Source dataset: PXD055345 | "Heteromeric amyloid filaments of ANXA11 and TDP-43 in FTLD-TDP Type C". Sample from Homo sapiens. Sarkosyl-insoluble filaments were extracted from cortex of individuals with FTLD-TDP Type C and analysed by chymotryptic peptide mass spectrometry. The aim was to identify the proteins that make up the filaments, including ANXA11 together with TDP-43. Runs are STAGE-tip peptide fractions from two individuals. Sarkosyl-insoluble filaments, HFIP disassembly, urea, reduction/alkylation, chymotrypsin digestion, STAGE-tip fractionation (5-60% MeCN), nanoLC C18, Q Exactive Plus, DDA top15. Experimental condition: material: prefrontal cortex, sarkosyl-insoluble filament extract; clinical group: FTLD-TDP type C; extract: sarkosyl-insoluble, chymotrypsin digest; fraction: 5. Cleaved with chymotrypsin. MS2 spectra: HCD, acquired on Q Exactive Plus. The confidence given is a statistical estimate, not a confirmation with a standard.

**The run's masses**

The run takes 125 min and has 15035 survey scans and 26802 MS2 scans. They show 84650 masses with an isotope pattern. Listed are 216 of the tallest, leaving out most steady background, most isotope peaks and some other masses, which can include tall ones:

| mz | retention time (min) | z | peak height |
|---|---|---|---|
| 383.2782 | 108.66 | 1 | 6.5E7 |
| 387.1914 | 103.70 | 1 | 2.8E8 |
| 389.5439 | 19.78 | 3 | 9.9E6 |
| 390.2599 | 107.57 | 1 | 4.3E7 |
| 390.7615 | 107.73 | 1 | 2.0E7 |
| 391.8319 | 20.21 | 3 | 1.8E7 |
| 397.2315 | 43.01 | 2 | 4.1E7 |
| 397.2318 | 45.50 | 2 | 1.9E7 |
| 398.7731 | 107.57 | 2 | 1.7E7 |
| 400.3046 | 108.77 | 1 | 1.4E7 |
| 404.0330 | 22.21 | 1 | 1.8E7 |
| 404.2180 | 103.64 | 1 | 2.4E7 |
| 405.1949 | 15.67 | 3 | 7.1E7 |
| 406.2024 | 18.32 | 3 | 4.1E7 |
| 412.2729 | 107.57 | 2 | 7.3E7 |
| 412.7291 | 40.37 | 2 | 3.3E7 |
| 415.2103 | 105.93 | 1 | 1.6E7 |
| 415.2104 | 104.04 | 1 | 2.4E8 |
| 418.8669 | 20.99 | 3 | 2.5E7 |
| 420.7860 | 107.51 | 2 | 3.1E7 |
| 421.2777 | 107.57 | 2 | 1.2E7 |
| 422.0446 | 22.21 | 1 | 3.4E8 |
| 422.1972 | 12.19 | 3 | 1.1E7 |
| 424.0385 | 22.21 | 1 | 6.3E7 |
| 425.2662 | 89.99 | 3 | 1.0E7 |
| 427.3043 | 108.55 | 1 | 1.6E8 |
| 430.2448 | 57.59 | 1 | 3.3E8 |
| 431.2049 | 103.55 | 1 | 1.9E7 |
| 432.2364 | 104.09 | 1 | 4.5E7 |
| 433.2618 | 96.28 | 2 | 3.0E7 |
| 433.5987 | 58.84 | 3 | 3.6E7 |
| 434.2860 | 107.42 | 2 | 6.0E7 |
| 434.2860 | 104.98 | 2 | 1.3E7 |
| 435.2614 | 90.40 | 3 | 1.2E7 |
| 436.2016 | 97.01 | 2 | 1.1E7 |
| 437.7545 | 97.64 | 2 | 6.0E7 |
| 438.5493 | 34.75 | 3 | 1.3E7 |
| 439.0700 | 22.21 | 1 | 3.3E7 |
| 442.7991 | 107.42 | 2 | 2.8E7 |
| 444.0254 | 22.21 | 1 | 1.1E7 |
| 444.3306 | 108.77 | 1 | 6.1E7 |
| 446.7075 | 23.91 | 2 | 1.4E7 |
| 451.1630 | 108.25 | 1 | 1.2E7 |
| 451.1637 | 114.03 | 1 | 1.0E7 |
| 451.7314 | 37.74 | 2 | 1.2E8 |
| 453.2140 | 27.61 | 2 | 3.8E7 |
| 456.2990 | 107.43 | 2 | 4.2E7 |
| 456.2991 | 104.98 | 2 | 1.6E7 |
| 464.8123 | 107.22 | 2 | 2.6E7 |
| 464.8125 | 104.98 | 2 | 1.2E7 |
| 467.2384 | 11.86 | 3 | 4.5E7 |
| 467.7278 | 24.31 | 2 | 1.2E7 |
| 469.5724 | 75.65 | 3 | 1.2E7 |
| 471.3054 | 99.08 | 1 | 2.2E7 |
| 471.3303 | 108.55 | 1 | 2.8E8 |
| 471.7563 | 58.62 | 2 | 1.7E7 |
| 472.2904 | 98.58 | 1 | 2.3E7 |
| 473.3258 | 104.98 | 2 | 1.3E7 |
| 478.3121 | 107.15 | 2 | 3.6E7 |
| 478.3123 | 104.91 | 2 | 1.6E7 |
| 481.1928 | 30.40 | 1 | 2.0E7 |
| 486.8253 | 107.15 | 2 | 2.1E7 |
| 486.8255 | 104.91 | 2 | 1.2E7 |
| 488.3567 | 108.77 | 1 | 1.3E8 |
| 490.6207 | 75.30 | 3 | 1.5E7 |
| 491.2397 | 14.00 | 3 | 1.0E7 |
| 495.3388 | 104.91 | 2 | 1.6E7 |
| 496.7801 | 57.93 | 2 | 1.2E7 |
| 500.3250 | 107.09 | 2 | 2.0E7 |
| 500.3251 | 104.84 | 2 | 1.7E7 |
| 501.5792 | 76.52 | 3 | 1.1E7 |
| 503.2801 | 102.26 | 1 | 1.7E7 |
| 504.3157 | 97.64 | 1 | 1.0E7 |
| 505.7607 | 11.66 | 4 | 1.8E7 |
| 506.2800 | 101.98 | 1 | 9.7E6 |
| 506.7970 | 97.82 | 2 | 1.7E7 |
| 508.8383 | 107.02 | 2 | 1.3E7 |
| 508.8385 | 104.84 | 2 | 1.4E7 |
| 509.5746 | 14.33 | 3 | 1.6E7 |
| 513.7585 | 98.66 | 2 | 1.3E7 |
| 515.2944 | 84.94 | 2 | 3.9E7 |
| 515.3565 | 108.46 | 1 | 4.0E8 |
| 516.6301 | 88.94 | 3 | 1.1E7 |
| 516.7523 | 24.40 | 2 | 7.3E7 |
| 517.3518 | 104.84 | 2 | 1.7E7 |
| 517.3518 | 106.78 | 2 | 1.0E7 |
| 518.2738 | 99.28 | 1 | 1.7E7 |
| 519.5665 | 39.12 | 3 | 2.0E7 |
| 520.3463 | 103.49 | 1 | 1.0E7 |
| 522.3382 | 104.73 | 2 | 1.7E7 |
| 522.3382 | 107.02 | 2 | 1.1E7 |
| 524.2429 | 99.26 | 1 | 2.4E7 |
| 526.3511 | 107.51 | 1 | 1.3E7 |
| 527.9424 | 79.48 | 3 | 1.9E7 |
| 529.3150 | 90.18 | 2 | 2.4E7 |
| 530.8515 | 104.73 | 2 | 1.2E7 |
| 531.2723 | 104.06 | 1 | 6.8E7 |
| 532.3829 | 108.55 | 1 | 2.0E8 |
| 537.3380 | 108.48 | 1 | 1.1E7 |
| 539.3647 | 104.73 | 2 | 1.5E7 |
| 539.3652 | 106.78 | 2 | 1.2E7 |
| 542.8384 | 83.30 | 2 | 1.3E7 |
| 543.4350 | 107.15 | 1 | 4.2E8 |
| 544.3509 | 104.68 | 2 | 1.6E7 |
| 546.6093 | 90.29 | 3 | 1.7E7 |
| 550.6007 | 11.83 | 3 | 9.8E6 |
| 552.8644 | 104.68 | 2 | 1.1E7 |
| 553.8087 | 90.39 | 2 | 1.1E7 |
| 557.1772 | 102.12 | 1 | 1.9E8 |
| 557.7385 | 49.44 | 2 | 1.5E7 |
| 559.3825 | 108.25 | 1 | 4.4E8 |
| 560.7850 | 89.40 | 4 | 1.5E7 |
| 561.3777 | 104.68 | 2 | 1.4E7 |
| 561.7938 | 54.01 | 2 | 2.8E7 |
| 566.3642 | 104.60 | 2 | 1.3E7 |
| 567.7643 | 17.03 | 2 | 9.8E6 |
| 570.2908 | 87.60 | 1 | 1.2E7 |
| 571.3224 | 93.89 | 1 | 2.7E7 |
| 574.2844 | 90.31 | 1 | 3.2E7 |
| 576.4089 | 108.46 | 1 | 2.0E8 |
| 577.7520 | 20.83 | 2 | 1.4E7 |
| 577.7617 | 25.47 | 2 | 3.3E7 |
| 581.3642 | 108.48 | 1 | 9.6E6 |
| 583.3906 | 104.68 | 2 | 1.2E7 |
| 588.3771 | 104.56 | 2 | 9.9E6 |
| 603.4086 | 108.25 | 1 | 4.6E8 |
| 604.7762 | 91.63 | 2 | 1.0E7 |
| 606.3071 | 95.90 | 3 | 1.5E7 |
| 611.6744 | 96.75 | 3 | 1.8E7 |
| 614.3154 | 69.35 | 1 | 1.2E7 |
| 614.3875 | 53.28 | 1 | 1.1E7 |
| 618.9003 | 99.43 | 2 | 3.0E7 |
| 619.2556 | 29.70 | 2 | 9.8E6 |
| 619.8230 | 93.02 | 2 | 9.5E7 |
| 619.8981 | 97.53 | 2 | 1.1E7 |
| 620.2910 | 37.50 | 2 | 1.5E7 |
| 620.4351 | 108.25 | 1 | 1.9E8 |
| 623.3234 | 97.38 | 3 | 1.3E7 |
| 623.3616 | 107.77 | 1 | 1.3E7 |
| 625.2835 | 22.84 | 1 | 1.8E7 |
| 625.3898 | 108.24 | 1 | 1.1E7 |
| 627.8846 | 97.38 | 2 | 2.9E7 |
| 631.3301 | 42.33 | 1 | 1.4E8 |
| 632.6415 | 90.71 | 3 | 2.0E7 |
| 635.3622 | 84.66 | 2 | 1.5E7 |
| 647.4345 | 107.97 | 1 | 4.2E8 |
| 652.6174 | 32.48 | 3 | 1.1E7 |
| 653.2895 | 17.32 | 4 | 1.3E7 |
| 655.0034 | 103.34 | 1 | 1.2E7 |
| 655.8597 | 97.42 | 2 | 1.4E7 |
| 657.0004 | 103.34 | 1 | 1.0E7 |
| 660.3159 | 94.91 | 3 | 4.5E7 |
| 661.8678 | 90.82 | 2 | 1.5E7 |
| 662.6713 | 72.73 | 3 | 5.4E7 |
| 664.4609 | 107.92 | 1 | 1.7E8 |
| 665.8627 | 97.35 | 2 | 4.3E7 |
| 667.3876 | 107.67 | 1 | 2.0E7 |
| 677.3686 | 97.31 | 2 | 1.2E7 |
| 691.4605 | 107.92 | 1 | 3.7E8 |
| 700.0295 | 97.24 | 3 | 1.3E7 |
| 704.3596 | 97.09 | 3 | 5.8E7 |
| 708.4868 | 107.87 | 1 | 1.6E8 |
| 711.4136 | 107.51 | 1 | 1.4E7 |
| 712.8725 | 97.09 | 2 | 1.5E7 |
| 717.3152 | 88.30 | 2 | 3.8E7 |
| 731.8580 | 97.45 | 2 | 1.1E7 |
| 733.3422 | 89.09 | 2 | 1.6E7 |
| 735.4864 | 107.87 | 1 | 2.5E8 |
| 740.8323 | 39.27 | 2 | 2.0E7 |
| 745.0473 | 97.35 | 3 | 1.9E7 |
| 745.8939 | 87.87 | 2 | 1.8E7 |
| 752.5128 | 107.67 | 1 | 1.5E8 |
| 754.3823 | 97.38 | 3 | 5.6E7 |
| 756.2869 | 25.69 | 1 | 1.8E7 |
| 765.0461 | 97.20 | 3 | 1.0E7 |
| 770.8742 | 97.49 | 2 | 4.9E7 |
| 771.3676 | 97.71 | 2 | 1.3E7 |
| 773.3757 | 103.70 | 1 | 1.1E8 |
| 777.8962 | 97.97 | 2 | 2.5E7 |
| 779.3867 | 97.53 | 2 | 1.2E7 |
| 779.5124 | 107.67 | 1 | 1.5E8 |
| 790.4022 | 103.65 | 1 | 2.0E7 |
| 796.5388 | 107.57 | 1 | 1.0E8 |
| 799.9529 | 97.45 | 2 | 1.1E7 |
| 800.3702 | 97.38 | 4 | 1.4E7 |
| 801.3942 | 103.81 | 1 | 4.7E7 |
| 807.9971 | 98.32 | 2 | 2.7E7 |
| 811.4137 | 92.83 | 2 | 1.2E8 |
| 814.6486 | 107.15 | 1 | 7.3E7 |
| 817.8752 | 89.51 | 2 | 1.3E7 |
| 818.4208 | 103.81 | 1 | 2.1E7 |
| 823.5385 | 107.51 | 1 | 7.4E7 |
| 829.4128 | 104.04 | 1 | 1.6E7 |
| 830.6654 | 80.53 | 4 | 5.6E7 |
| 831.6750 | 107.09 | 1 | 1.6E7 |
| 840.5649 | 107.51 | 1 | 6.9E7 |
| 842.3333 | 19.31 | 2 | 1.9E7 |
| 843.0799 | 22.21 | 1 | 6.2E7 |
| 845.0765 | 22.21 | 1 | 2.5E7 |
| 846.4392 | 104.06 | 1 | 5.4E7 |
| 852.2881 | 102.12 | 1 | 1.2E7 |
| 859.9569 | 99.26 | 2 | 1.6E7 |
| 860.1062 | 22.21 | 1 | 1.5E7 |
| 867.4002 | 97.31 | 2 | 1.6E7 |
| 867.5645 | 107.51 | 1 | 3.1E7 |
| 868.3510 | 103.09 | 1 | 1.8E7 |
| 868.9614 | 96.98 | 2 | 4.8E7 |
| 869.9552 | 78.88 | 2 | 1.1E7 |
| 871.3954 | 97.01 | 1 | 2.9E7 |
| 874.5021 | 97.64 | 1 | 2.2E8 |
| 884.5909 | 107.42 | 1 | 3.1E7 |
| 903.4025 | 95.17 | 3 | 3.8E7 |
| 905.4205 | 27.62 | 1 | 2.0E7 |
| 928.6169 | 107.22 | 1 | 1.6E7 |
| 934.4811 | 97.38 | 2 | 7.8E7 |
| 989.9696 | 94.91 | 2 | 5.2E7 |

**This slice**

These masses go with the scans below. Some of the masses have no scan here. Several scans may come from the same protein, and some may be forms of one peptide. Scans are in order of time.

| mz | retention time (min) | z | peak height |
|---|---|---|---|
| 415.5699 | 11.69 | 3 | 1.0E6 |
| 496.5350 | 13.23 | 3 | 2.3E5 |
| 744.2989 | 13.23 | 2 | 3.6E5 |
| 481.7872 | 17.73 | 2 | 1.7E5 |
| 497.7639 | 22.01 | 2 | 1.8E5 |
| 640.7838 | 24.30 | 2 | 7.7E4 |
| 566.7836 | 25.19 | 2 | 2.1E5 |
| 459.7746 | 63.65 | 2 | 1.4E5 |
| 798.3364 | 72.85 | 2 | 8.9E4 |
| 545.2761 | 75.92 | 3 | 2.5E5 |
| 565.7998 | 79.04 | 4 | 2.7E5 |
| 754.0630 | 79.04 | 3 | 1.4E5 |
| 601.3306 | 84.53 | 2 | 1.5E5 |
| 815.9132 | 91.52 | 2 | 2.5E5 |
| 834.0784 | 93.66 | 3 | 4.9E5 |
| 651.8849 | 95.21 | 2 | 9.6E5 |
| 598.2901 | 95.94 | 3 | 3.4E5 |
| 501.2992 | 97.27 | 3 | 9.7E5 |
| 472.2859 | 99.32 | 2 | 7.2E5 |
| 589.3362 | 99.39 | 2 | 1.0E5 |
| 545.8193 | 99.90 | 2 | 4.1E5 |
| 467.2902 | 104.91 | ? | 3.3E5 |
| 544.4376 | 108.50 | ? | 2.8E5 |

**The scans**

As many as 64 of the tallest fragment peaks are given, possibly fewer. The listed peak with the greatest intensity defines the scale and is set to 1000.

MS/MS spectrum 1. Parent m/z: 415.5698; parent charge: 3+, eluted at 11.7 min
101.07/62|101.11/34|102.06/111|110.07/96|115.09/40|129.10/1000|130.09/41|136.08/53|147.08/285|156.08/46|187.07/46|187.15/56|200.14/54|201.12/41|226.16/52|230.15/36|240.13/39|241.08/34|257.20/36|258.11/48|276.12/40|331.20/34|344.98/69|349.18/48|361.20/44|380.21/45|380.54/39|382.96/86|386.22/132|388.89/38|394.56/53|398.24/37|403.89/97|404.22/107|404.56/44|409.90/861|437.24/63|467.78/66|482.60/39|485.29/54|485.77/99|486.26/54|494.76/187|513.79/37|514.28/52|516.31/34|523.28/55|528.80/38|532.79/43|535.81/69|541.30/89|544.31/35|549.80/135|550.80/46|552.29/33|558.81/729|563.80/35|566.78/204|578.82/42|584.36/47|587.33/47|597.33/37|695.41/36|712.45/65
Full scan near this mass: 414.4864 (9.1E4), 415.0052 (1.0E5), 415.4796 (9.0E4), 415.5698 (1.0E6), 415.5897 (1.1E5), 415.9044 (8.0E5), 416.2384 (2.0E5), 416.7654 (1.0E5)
Ion assignments: 101.11 a(1), 102.06 immonium E, 129.10 b(2)²⁺, 147.08 y(2), 187.07 internal EG, 200.14 internal AK, 257.20 b(2), 258.11 y(3)-H2O, 276.12 y(3), 409.90 parent-NH3³⁺, 437.24 y(8)²⁺, 485.29 b(8)²⁺, 494.76 y(9)²⁺, 541.30 b(9)-NH3²⁺, 549.80 y(10)-H2O²⁺, 558.81 y(10)²⁺, 712.45 b(6)
Top hit: KKDRIAKEEGA [0.99]

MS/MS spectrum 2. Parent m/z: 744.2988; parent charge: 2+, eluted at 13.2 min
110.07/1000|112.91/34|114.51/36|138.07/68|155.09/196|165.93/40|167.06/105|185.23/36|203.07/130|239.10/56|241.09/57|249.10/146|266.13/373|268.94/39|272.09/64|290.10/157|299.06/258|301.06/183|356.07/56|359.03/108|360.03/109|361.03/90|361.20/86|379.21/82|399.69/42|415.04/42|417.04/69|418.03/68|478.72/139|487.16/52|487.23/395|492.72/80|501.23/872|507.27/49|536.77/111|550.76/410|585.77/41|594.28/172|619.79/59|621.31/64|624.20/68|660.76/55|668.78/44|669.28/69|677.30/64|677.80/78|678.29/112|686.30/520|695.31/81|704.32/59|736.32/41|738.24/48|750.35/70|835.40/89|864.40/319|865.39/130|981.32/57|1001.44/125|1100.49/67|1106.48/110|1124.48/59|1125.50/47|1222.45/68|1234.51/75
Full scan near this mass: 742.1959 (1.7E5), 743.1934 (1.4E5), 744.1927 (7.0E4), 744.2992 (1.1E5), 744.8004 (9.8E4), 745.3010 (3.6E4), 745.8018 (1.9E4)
Ion assignments: 110.07 immonium H, 203.07 y(2)-H3PO4, 249.10 b(2)-NH3, 266.13 b(2), 290.10 y(3)-H3PO4, 361.20 b(3)-H2O, 379.21 b(3), 492.72 b(8)-NH3²⁺, 501.23 b(8)²⁺, 507.27 b(4), 550.76 b(9)²⁺, 585.77 b(10)-NH3²⁺, 594.28 b(10)²⁺, 621.31 b(5), 624.20 y(5), 668.78 b(11)-H2O²⁺, 669.28 b(11)-H2O²⁺ 13C, 695.31 parent-H3PO4²⁺, 738.24 y(6), 750.35 b(6), 864.40 b(7), 981.32 y(8), 1001.44 b(8), 1124.48 y(10)-H3PO4, 1222.45 y(10)
Top hit: HQLQNENHVSS[Phospho]D [0.90]; else HQLQNENHVS[Phospho]SD [0.05]

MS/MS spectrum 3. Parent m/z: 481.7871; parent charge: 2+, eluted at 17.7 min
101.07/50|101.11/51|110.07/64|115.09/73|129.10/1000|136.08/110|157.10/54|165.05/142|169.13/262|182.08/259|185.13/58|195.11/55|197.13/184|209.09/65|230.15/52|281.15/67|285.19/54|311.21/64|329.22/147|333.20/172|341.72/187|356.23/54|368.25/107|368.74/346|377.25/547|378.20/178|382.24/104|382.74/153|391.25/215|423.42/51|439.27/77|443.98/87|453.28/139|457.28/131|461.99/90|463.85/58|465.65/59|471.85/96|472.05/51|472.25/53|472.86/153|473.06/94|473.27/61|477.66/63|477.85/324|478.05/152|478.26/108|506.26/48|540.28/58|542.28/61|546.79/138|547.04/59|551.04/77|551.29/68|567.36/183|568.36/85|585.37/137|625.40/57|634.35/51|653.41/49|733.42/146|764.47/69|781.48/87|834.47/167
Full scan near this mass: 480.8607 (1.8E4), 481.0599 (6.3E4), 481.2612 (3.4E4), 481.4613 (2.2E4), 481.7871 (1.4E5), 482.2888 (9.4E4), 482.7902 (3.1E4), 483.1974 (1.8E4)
Ion assignments: 101.07 immonium Q, 101.11 a(1), 136.08 immonium Y, 182.08 y(1), 230.15 b(2), 281.15 y(2), 311.21 b(3)-H2O, 329.22 b(3), 333.20 b(6)-NH3²⁺, 341.72 b(6)²⁺, 378.20 y(3), 382.24 b(7)-H2O²⁺, 382.74 b(7)-NH3²⁺, 391.25 b(7)²⁺, 453.28 internal VKQP, 457.28 internal TVKQ, 473.27 parent-NH3²⁺, 506.26 y(4), 567.36 b(5)-H2O, 585.37 b(5), 634.35 y(5), 733.42 y(6), 764.47 b(7)-NH3, 781.48 b(7), 834.47 y(7)
Top hit: KTVKQPVY [0.99]

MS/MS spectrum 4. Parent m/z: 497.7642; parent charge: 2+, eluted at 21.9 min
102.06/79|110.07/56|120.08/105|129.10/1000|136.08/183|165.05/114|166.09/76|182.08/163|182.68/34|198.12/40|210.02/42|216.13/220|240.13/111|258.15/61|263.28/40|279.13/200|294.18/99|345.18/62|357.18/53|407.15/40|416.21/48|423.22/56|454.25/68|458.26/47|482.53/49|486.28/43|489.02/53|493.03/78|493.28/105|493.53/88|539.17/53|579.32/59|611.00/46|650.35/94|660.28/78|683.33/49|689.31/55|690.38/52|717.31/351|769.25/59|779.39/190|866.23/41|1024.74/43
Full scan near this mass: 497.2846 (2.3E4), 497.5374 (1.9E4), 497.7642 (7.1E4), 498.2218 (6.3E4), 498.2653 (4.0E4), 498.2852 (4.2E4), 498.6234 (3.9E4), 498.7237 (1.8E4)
Ion assignments: 102.06 immonium E, 120.08 immonium F, 166.09 y(1), 198.12 b(2)-H2O, 216.13 b(2), 294.18 y(2), 345.18 b(3), 357.18 internal EAGV, 416.21 b(4), 423.22 y(3), 454.25 y(8)²⁺, 579.32 y(5), 650.35 y(6), 683.33 b(7)-H2O, 779.39 y(7)
Top hit: SKEAGVEKF [0.99]

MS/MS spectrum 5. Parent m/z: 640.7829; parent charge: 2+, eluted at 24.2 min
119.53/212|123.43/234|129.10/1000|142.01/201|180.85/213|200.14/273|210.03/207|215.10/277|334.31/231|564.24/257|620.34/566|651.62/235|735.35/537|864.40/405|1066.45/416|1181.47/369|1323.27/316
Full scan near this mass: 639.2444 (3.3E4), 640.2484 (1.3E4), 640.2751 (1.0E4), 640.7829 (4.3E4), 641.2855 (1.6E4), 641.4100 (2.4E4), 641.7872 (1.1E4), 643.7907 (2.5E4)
Ion assignments: 215.10 b(2), 620.34 y(6), 735.35 y(7), 864.40 y(8), 1066.45 y(10), 1181.47 y(11)
Top hit: VDSDEDGSTSRL [0.90]

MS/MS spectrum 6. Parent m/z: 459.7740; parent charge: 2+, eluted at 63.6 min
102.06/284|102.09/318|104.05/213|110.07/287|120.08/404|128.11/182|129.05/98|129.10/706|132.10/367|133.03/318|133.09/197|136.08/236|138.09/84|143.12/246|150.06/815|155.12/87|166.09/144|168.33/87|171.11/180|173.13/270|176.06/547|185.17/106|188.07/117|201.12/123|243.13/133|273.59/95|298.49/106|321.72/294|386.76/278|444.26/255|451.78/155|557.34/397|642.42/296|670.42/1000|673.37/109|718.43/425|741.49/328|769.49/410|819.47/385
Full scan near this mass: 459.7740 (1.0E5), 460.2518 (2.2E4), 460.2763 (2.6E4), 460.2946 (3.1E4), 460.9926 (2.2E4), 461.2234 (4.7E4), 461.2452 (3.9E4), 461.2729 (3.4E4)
Ion assignments: 104.05 immonium M, 150.06 y(1), 173.13 a(2), 201.12 b(2), 444.26 b(4), 557.34 b(5), 642.42 a(6), 670.42 b(6), 718.43 y(6), 741.49 a(7), 769.49 b(7), 819.47 y(7)
Top hit: VTSRIIVM [0.99]

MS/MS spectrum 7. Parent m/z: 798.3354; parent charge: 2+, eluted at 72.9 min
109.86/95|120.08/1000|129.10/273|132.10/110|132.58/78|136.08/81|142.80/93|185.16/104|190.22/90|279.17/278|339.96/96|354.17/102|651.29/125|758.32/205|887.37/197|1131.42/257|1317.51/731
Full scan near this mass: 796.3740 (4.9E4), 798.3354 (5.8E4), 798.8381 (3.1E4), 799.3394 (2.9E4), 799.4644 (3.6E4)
Ion assignments: 120.08 immonium F, 132.10 y(1), 279.17 y(2), 758.32 b(6), 887.37 b(7), 1131.42 b(9), 1317.51 b(11)
Top hit: LDRDEEEEDADFL [0.90]

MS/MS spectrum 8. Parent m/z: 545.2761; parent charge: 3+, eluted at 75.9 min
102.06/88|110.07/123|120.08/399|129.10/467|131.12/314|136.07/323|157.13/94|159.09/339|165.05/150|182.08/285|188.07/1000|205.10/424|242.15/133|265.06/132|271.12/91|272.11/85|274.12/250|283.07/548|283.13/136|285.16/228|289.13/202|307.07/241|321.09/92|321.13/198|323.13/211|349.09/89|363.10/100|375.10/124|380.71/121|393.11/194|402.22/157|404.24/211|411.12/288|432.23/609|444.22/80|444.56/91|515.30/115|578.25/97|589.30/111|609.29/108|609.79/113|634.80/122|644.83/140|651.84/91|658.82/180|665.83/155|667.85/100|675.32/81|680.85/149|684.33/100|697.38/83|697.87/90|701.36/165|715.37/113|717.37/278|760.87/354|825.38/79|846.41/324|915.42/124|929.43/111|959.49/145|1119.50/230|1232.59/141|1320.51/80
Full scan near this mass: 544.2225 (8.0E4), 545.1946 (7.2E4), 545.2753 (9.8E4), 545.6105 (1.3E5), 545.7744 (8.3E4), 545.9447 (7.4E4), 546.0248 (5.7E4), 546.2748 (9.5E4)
Ion assignments: 102.06 immonium E, 159.09 immonium W, 205.10 y(1), 274.12 b(2), 402.22 b(3), 515.30 b(4), 589.30 y(4), 665.83 b(10)²⁺, 675.32 b(5), 680.85 y(10)²⁺, 715.37 b(11)²⁺, 717.37 y(5), 760.87 y(11)²⁺, 846.41 y(6), 959.49 y(7), 1119.50 y(8), 1232.59 y(9)
Top hit: LC[Carbamidomethyl]KIC[Carbamidomethyl]IEQREVW [0.99]

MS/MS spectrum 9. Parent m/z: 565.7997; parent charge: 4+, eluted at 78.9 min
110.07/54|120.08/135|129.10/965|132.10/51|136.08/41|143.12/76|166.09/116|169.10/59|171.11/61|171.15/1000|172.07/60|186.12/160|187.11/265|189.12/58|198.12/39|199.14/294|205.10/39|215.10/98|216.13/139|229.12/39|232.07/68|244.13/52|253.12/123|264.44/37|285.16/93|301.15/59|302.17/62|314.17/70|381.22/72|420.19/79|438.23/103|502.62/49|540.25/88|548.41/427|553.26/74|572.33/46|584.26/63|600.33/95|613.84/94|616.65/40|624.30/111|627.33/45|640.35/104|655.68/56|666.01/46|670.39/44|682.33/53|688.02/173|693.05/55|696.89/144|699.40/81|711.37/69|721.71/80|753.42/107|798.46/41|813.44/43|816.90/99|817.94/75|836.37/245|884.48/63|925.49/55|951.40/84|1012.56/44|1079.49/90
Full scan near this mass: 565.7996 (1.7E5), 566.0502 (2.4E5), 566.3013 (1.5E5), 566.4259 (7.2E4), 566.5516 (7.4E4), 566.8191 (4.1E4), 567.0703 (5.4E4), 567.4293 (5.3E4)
Ion assignments: 120.08 immonium F, 143.12 internal GI-CO, 166.09 y(1), 169.10 internal VS-H2O, 171.11 internal GI, 171.15 a(2), 186.12 internal KG, 187.11 internal VS, 198.12 internal SK-H2O, 199.14 b(2), 215.10 internal VD, 216.13 internal SK, 244.13 internal KD, 253.12 y(2), 285.16 internal VNA, 301.15 internal N[Deamidated]GK, 314.17 b(3), 381.22 y(3), 438.23 y(4), 540.25 y(10)²⁺, 553.26 y(5), 584.26 internal PDAN[Deamidated]GK, 616.65 y(18)³⁺, 624.30 y(6), 627.33 b(19)³⁺, 682.33 y(13)²⁺, 688.02 y(20)³⁺, 798.46 b(8), 816.90 y(16)²⁺, 836.37 y(8), 951.40 y(9), 1079.49 y(10)
Top hit: VVDVSKGIVNAVKDPDAN[Deamidated]GKSF [0.99]

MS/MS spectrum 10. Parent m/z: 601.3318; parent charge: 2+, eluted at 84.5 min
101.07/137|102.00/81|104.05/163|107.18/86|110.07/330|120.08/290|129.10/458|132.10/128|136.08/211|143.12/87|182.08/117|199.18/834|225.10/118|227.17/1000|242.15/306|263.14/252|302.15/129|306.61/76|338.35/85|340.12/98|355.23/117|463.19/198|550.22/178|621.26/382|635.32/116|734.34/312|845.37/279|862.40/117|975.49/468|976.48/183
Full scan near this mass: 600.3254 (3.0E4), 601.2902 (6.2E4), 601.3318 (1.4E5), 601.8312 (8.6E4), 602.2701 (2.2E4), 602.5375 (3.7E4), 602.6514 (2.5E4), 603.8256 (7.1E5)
Ion assignments: 101.07 immonium Q, 110.07 immonium H, 136.08 immonium Y, 182.08 y(1), 199.18 a(2), 225.10 internal SH, 227.17 b(2), 242.15 internal LQ, 355.23 internal LLQ, 463.19 y(4), 550.22 y(5), 621.26 y(6), 734.34 y(7), 845.37 y(8)-NH3, 862.40 y(8), 975.49 y(9)
Top hit: LLLQIASHSGY [0.99]

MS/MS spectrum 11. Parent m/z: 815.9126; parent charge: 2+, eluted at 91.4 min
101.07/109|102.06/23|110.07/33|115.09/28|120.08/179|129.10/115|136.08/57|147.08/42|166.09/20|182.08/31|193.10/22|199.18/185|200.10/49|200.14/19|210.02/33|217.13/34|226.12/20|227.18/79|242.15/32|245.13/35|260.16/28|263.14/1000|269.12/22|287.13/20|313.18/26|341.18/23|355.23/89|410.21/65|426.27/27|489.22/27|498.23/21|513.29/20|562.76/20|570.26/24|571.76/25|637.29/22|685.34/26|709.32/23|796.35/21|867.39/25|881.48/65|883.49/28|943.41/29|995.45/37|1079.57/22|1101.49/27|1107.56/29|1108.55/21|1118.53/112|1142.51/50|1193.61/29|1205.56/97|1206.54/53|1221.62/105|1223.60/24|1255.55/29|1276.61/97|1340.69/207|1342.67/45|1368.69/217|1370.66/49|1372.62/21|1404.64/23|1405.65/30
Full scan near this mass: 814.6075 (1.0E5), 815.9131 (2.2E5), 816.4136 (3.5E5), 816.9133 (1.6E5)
Ion assignments: 101.07 immonium Q, 102.06 immonium E, 120.08 immonium F, 166.09 y(1), 199.18 a(2), 200.10 internal QA, 227.18 b(2), 242.15 internal IQ, 245.13 y(2)-H2O, 263.14 y(2), 269.12 internal QAS-H2O, 287.13 internal QAS, 313.18 internal IQA, 355.23 b(3), 410.21 y(3), 426.27 b(4), 498.23 internal RDPE, 881.48 b(8), 1101.49 y(9)-NH3, 1118.53 y(9), 1205.56 y(10), 1221.62 b(11), 1276.61 y(11), 1340.69 a(12), 1368.69 b(12), 1404.64 y(12), 1405.65 y(12) 13C
Top hit: LIQASPRDPENFPF [0.99]

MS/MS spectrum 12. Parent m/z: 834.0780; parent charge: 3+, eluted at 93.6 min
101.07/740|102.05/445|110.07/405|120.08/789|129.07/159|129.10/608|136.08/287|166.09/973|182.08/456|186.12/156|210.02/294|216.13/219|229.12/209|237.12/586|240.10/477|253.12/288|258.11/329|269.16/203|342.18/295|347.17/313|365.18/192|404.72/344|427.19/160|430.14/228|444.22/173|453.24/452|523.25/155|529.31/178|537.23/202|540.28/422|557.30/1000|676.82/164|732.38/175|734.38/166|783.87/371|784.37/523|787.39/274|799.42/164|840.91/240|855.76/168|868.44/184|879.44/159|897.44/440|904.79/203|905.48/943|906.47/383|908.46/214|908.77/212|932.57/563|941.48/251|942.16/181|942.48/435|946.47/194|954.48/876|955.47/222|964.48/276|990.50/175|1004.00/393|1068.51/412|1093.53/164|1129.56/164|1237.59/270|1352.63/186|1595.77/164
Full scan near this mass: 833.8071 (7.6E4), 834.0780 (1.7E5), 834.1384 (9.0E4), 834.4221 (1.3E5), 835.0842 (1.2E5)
Ion assignments: 101.07 immonium Q, 102.05 immonium E, 120.08 immonium F, 136.08 immonium Y, 166.09 y(1), 216.13 b(2), 237.12 y(2), 342.18 internal NNI, 347.17 y(3)-H2O, 365.18 y(3), 427.19 b(4)-NH3, 444.22 b(4), 529.31 a(5), 537.23 internal PYFE, 540.28 b(5)-NH3, 557.30 b(5), 676.82 b(12)²⁺, 799.42 b(7)-H2O, 840.91 b(15)²⁺, 897.44 b(16)²⁺, 946.47 b(8)-H2O, 954.48 b(17)²⁺, 964.48 b(8), 1004.00 b(18)²⁺, 1068.51 b(19)²⁺, 1093.53 b(9), 1352.63 b(12)
Top hit: SKNNIPYFETSAKEAINVEQAF [0.99]

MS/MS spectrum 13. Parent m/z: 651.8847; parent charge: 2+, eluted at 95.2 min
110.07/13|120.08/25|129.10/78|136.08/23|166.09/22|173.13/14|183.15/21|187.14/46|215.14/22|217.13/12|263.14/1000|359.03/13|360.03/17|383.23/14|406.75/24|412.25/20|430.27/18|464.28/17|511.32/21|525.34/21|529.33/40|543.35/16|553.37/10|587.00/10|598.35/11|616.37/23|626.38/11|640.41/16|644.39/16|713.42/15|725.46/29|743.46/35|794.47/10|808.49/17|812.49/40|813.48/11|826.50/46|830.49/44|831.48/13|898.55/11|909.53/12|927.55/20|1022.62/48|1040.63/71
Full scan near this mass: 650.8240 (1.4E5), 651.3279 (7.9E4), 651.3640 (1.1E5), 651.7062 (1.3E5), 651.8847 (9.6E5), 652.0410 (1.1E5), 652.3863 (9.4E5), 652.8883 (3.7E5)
Ion assignments: 120.08 immonium F, 166.09 y(1), 187.14 a(2), 215.14 b(2), 263.14 y(2), 406.75 b(8)-H2O²⁺, 412.25 b(4)-H2O, 430.27 b(4), 464.28 b(9)²⁺, 525.34 b(5)-H2O, 543.35 b(5), 626.38 b(6)-H2O, 644.39 b(6), 725.46 b(7)-H2O, 743.46 b(7), 812.49 b(8)-H2O, 813.48 b(8)-NH3, 830.49 b(8), 909.53 b(9)-H2O, 927.55 b(9), 1022.62 b(10)-H2O, 1040.63 b(10)
Top hit: TIKSITVSPIPF [0.99]

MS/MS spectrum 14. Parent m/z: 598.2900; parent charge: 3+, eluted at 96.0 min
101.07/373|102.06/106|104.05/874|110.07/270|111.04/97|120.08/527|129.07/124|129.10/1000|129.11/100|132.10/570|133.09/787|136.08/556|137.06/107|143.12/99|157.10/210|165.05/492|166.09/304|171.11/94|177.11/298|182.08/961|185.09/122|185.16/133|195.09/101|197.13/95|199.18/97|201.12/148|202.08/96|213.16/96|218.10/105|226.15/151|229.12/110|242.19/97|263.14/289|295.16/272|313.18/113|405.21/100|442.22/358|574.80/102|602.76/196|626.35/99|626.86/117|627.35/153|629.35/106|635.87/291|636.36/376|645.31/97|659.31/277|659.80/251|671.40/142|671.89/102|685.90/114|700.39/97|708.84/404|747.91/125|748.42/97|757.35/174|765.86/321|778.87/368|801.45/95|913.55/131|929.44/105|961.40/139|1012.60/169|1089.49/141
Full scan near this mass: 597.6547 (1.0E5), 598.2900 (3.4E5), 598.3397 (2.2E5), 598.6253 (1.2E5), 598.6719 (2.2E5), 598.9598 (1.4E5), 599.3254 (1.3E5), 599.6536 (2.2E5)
Ion assignments: 102.06 immonium E, 104.05 immonium M, 120.08 immonium F, 132.10 y(1), 157.10 b(3)²⁺, 185.09 b(2), 263.14 y(2), 313.18 b(3), 442.22 b(4), 602.76 b(10)²⁺, 659.31 b(11)²⁺, 708.84 b(12)²⁺, 757.35 b(13)-NH3²⁺, 765.86 b(13)²⁺, 961.40 b(8), 1089.49 b(9)
Top hit: SPKEPDC[Carbamidomethyl]FKDIVNML [0.99]

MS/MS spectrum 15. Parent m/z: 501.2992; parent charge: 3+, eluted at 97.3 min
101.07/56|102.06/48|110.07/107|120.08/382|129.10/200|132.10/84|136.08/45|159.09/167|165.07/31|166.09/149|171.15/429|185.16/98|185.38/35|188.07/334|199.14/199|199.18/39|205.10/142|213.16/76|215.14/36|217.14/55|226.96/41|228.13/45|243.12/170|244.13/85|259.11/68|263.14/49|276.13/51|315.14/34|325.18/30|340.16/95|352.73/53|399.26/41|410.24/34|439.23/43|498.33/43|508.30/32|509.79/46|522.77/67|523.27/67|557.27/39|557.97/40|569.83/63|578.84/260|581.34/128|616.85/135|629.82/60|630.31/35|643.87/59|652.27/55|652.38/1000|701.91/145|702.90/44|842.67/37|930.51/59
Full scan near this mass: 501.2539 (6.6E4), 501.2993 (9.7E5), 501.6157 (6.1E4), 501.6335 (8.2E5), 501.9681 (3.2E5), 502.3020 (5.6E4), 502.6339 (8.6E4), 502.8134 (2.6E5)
Ion assignments: 101.07 immonium Q, 120.08 immonium F, 166.09 y(1), 171.15 a(2), 199.14 b(2), 215.14 internal TL, 244.13 internal AAT, 352.73 y(5)²⁺, 410.24 y(6)²⁺, 581.34 y(9)²⁺, 616.85 y(10)²⁺, 643.87 y(11)-NH3²⁺, 652.38 y(11)²⁺, 701.91 y(12)²⁺, 930.51 y(7)-NH3
Top hit: VVAATLQDIIRRF [0.99]

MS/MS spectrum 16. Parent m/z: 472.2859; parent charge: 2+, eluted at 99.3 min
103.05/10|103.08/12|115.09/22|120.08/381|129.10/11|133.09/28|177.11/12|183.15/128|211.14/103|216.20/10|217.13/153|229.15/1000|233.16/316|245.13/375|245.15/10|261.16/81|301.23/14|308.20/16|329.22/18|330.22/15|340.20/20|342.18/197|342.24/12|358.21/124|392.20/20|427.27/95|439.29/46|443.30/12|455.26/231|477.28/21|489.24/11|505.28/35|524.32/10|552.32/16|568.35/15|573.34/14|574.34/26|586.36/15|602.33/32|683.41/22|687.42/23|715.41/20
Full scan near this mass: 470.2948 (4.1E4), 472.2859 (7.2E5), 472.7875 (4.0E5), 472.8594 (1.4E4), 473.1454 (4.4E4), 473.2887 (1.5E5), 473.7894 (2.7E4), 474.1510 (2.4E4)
Ion assignments: 120.08 immonium F, 211.14 y(2)-H2O, 217.13 internal PF-CO, 229.15 y(2), 233.16 a(2), 245.13 internal PF, 261.16 b(2), 308.20 internal PLP, 330.22 a(3), 340.20 b(3)-H2O, 342.18 internal PFP, 342.24 y(3), 358.21 b(3), 439.29 y(4), 455.26 internal LPFP, 477.28 a(4), 505.28 b(4), 552.32 internal PFPLP, 586.36 y(5), 602.33 b(5), 683.41 y(6), 687.42 a(6), 715.41 b(6)
Top hit: FLPFPLPL [0.99]

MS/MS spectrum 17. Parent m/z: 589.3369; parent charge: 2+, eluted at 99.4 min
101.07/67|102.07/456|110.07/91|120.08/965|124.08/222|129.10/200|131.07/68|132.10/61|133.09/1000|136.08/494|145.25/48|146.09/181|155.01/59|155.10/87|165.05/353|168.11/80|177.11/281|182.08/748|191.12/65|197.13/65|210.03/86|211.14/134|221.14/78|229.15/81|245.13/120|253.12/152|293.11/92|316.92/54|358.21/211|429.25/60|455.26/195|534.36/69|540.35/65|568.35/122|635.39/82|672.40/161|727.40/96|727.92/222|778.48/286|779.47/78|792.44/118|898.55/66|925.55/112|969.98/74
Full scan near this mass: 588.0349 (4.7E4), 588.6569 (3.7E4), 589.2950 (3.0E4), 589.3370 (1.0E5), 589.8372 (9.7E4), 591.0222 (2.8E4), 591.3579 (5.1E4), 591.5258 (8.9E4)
Ion assignments: 120.08 immonium F, 136.08 immonium Y, 182.08 y(1), 211.14 b(2), 245.13 internal PF, 253.12 y(2), 358.21 b(3), 429.25 internal PLFA, 455.26 b(4), 540.35 a(5), 568.35 b(5), 778.48 b(7), 925.55 b(8)
Top hit: LPFPLPLFAY [0.99]

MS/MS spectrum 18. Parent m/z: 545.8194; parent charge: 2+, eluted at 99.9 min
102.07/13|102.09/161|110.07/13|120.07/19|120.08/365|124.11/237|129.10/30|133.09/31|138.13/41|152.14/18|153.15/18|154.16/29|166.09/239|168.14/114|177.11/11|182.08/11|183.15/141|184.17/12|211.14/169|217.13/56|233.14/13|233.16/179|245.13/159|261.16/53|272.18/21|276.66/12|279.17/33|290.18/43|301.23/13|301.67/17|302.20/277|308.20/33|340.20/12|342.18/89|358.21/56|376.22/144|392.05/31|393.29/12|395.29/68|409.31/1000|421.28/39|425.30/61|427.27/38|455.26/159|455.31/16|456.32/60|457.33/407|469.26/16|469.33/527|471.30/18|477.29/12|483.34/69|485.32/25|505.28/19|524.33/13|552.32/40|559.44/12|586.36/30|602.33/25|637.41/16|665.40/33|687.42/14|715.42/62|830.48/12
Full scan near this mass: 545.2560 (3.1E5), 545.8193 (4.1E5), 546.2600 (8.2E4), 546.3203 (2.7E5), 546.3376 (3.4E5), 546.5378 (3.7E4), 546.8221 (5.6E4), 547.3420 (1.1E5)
Compared with scan 16, the neutral mass is about 147.07 Da heavier. Shared peaks include that scan's b(2), b(3), b(4), b(5) and b(6). Moved by the same mass: that scan's y(2) to 376.22 (y(3) here), y(4) to 586.36 (y(5) here), y(6) to 830.48 (y(7) here).
Ion assignments: 120.08 immonium F, 166.09 y(1), 233.16 a(2), 261.16 b(2), 279.17 y(2), 308.20 internal PLP, 340.20 b(3)-H2O, 342.18 internal PFP, 358.21 b(3), 376.22 y(3), 421.28 internal PLPL, 455.26 internal LPFP, 471.30 y(4)-H2O, 477.29 a(4), 505.28 b(4), 552.32 internal PFPLP, 586.36 y(5), 602.33 b(5), 665.40 internal PFPLPL, 687.42 a(6), 715.42 b(6), 830.48 y(7)
Top hit: FLPFPLPLF [0.99]

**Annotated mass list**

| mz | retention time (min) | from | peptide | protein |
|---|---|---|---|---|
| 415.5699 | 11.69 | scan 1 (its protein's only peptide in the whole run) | KKDRIAKEEGA | RPL3 (rests on one peptide) |
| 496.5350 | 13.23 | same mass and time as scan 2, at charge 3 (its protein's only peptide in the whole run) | HQLQNENHVSS[Phospho]D (site uncertain) | RPH3A (rests on one peptide) |
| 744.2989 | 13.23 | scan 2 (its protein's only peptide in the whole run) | HQLQNENHVSS[Phospho]D (site uncertain) | RPH3A (rests on one peptide) |
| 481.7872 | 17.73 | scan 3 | KTVKQPVY | NDUFA9 |
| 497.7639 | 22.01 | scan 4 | SKEAGVEKF | NDUFA9 |
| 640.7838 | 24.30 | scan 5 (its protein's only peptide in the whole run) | VDSDEDGSTSRL | DVL1 (rests on one peptide) |
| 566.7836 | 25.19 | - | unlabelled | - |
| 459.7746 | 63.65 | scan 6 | VTSRIIVM | DNAJC6 |
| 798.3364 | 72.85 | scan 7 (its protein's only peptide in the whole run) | LDRDEEEEDADFL | DDX10 (rests on one peptide) |
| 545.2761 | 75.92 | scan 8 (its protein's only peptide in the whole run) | LC[Carbamidomethyl]KIC[Carbamidomethyl]IEQREVW | RPH3A (rests on one peptide) |
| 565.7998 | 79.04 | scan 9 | VVDVSKGIVNAVKDPDAN[Deamidated]GKSF | NDUFA9 |
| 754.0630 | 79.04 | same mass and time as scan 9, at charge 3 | VVDVSKGIVNAVKDPDAN[Deamidated]GKSF | NDUFA9 |
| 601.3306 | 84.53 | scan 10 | LLLQIASHSGY | FUNDC1 |
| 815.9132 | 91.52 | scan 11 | LIQASPRDPENFPF | RAB7A |
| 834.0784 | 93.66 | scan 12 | SKNNIPYFETSAKEAINVEQAF | RAB7A |
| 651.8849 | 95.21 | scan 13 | TIKSITVSPIPF | DNAJC6 |
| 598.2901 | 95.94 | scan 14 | SPKEPDC[Carbamidomethyl]FKDIVNML | PYGB |
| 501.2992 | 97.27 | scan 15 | VVAATLQDIIRRF | PYGB (or a close relative) |
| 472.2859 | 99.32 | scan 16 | FLPFPLPL | NDUFA9 |
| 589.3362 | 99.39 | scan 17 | LPFPLPLFAY | NDUFA9 |
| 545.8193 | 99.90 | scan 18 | FLPFPLPLF | NDUFA9 |
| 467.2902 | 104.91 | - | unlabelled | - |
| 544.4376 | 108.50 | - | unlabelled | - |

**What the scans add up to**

- Scans 2 and 8: 2 peptides of Rabphilin-3A (RPH3A, Q9Y2J0). These scans cover residues 139-150 and 683-694 of its 694 residues.
- Scans 3, 4, 9, 16, 17 and 18: 6 peptides of NADH dehydrogenase [ubiquinone] 1 alpha subcomplex subunit 9, mitochondrial (NDUFA9, Q16795). These scans cover residues 156-164, 234-263 and 288-298 of its 377 residues.
- Scans 6 and 13: 2 peptides of Auxilin (DNAJC6, O75061). These scans cover residues 69-76 and 232-243 of its 913 residues.
- Scans 11 and 12: 2 peptides of Ras-related protein Rab-7a (RAB7A, P51149). These scans cover residues 107-120 and 145-166 of its 207 residues.
- Scans 14 and 15: 2 peptides of Glycogen phosphorylase, brain form (PYGB, P11216). These scans cover residues 300-312 and 752-766 of its 843 residues. 1 of the peptides could also come from a close relative.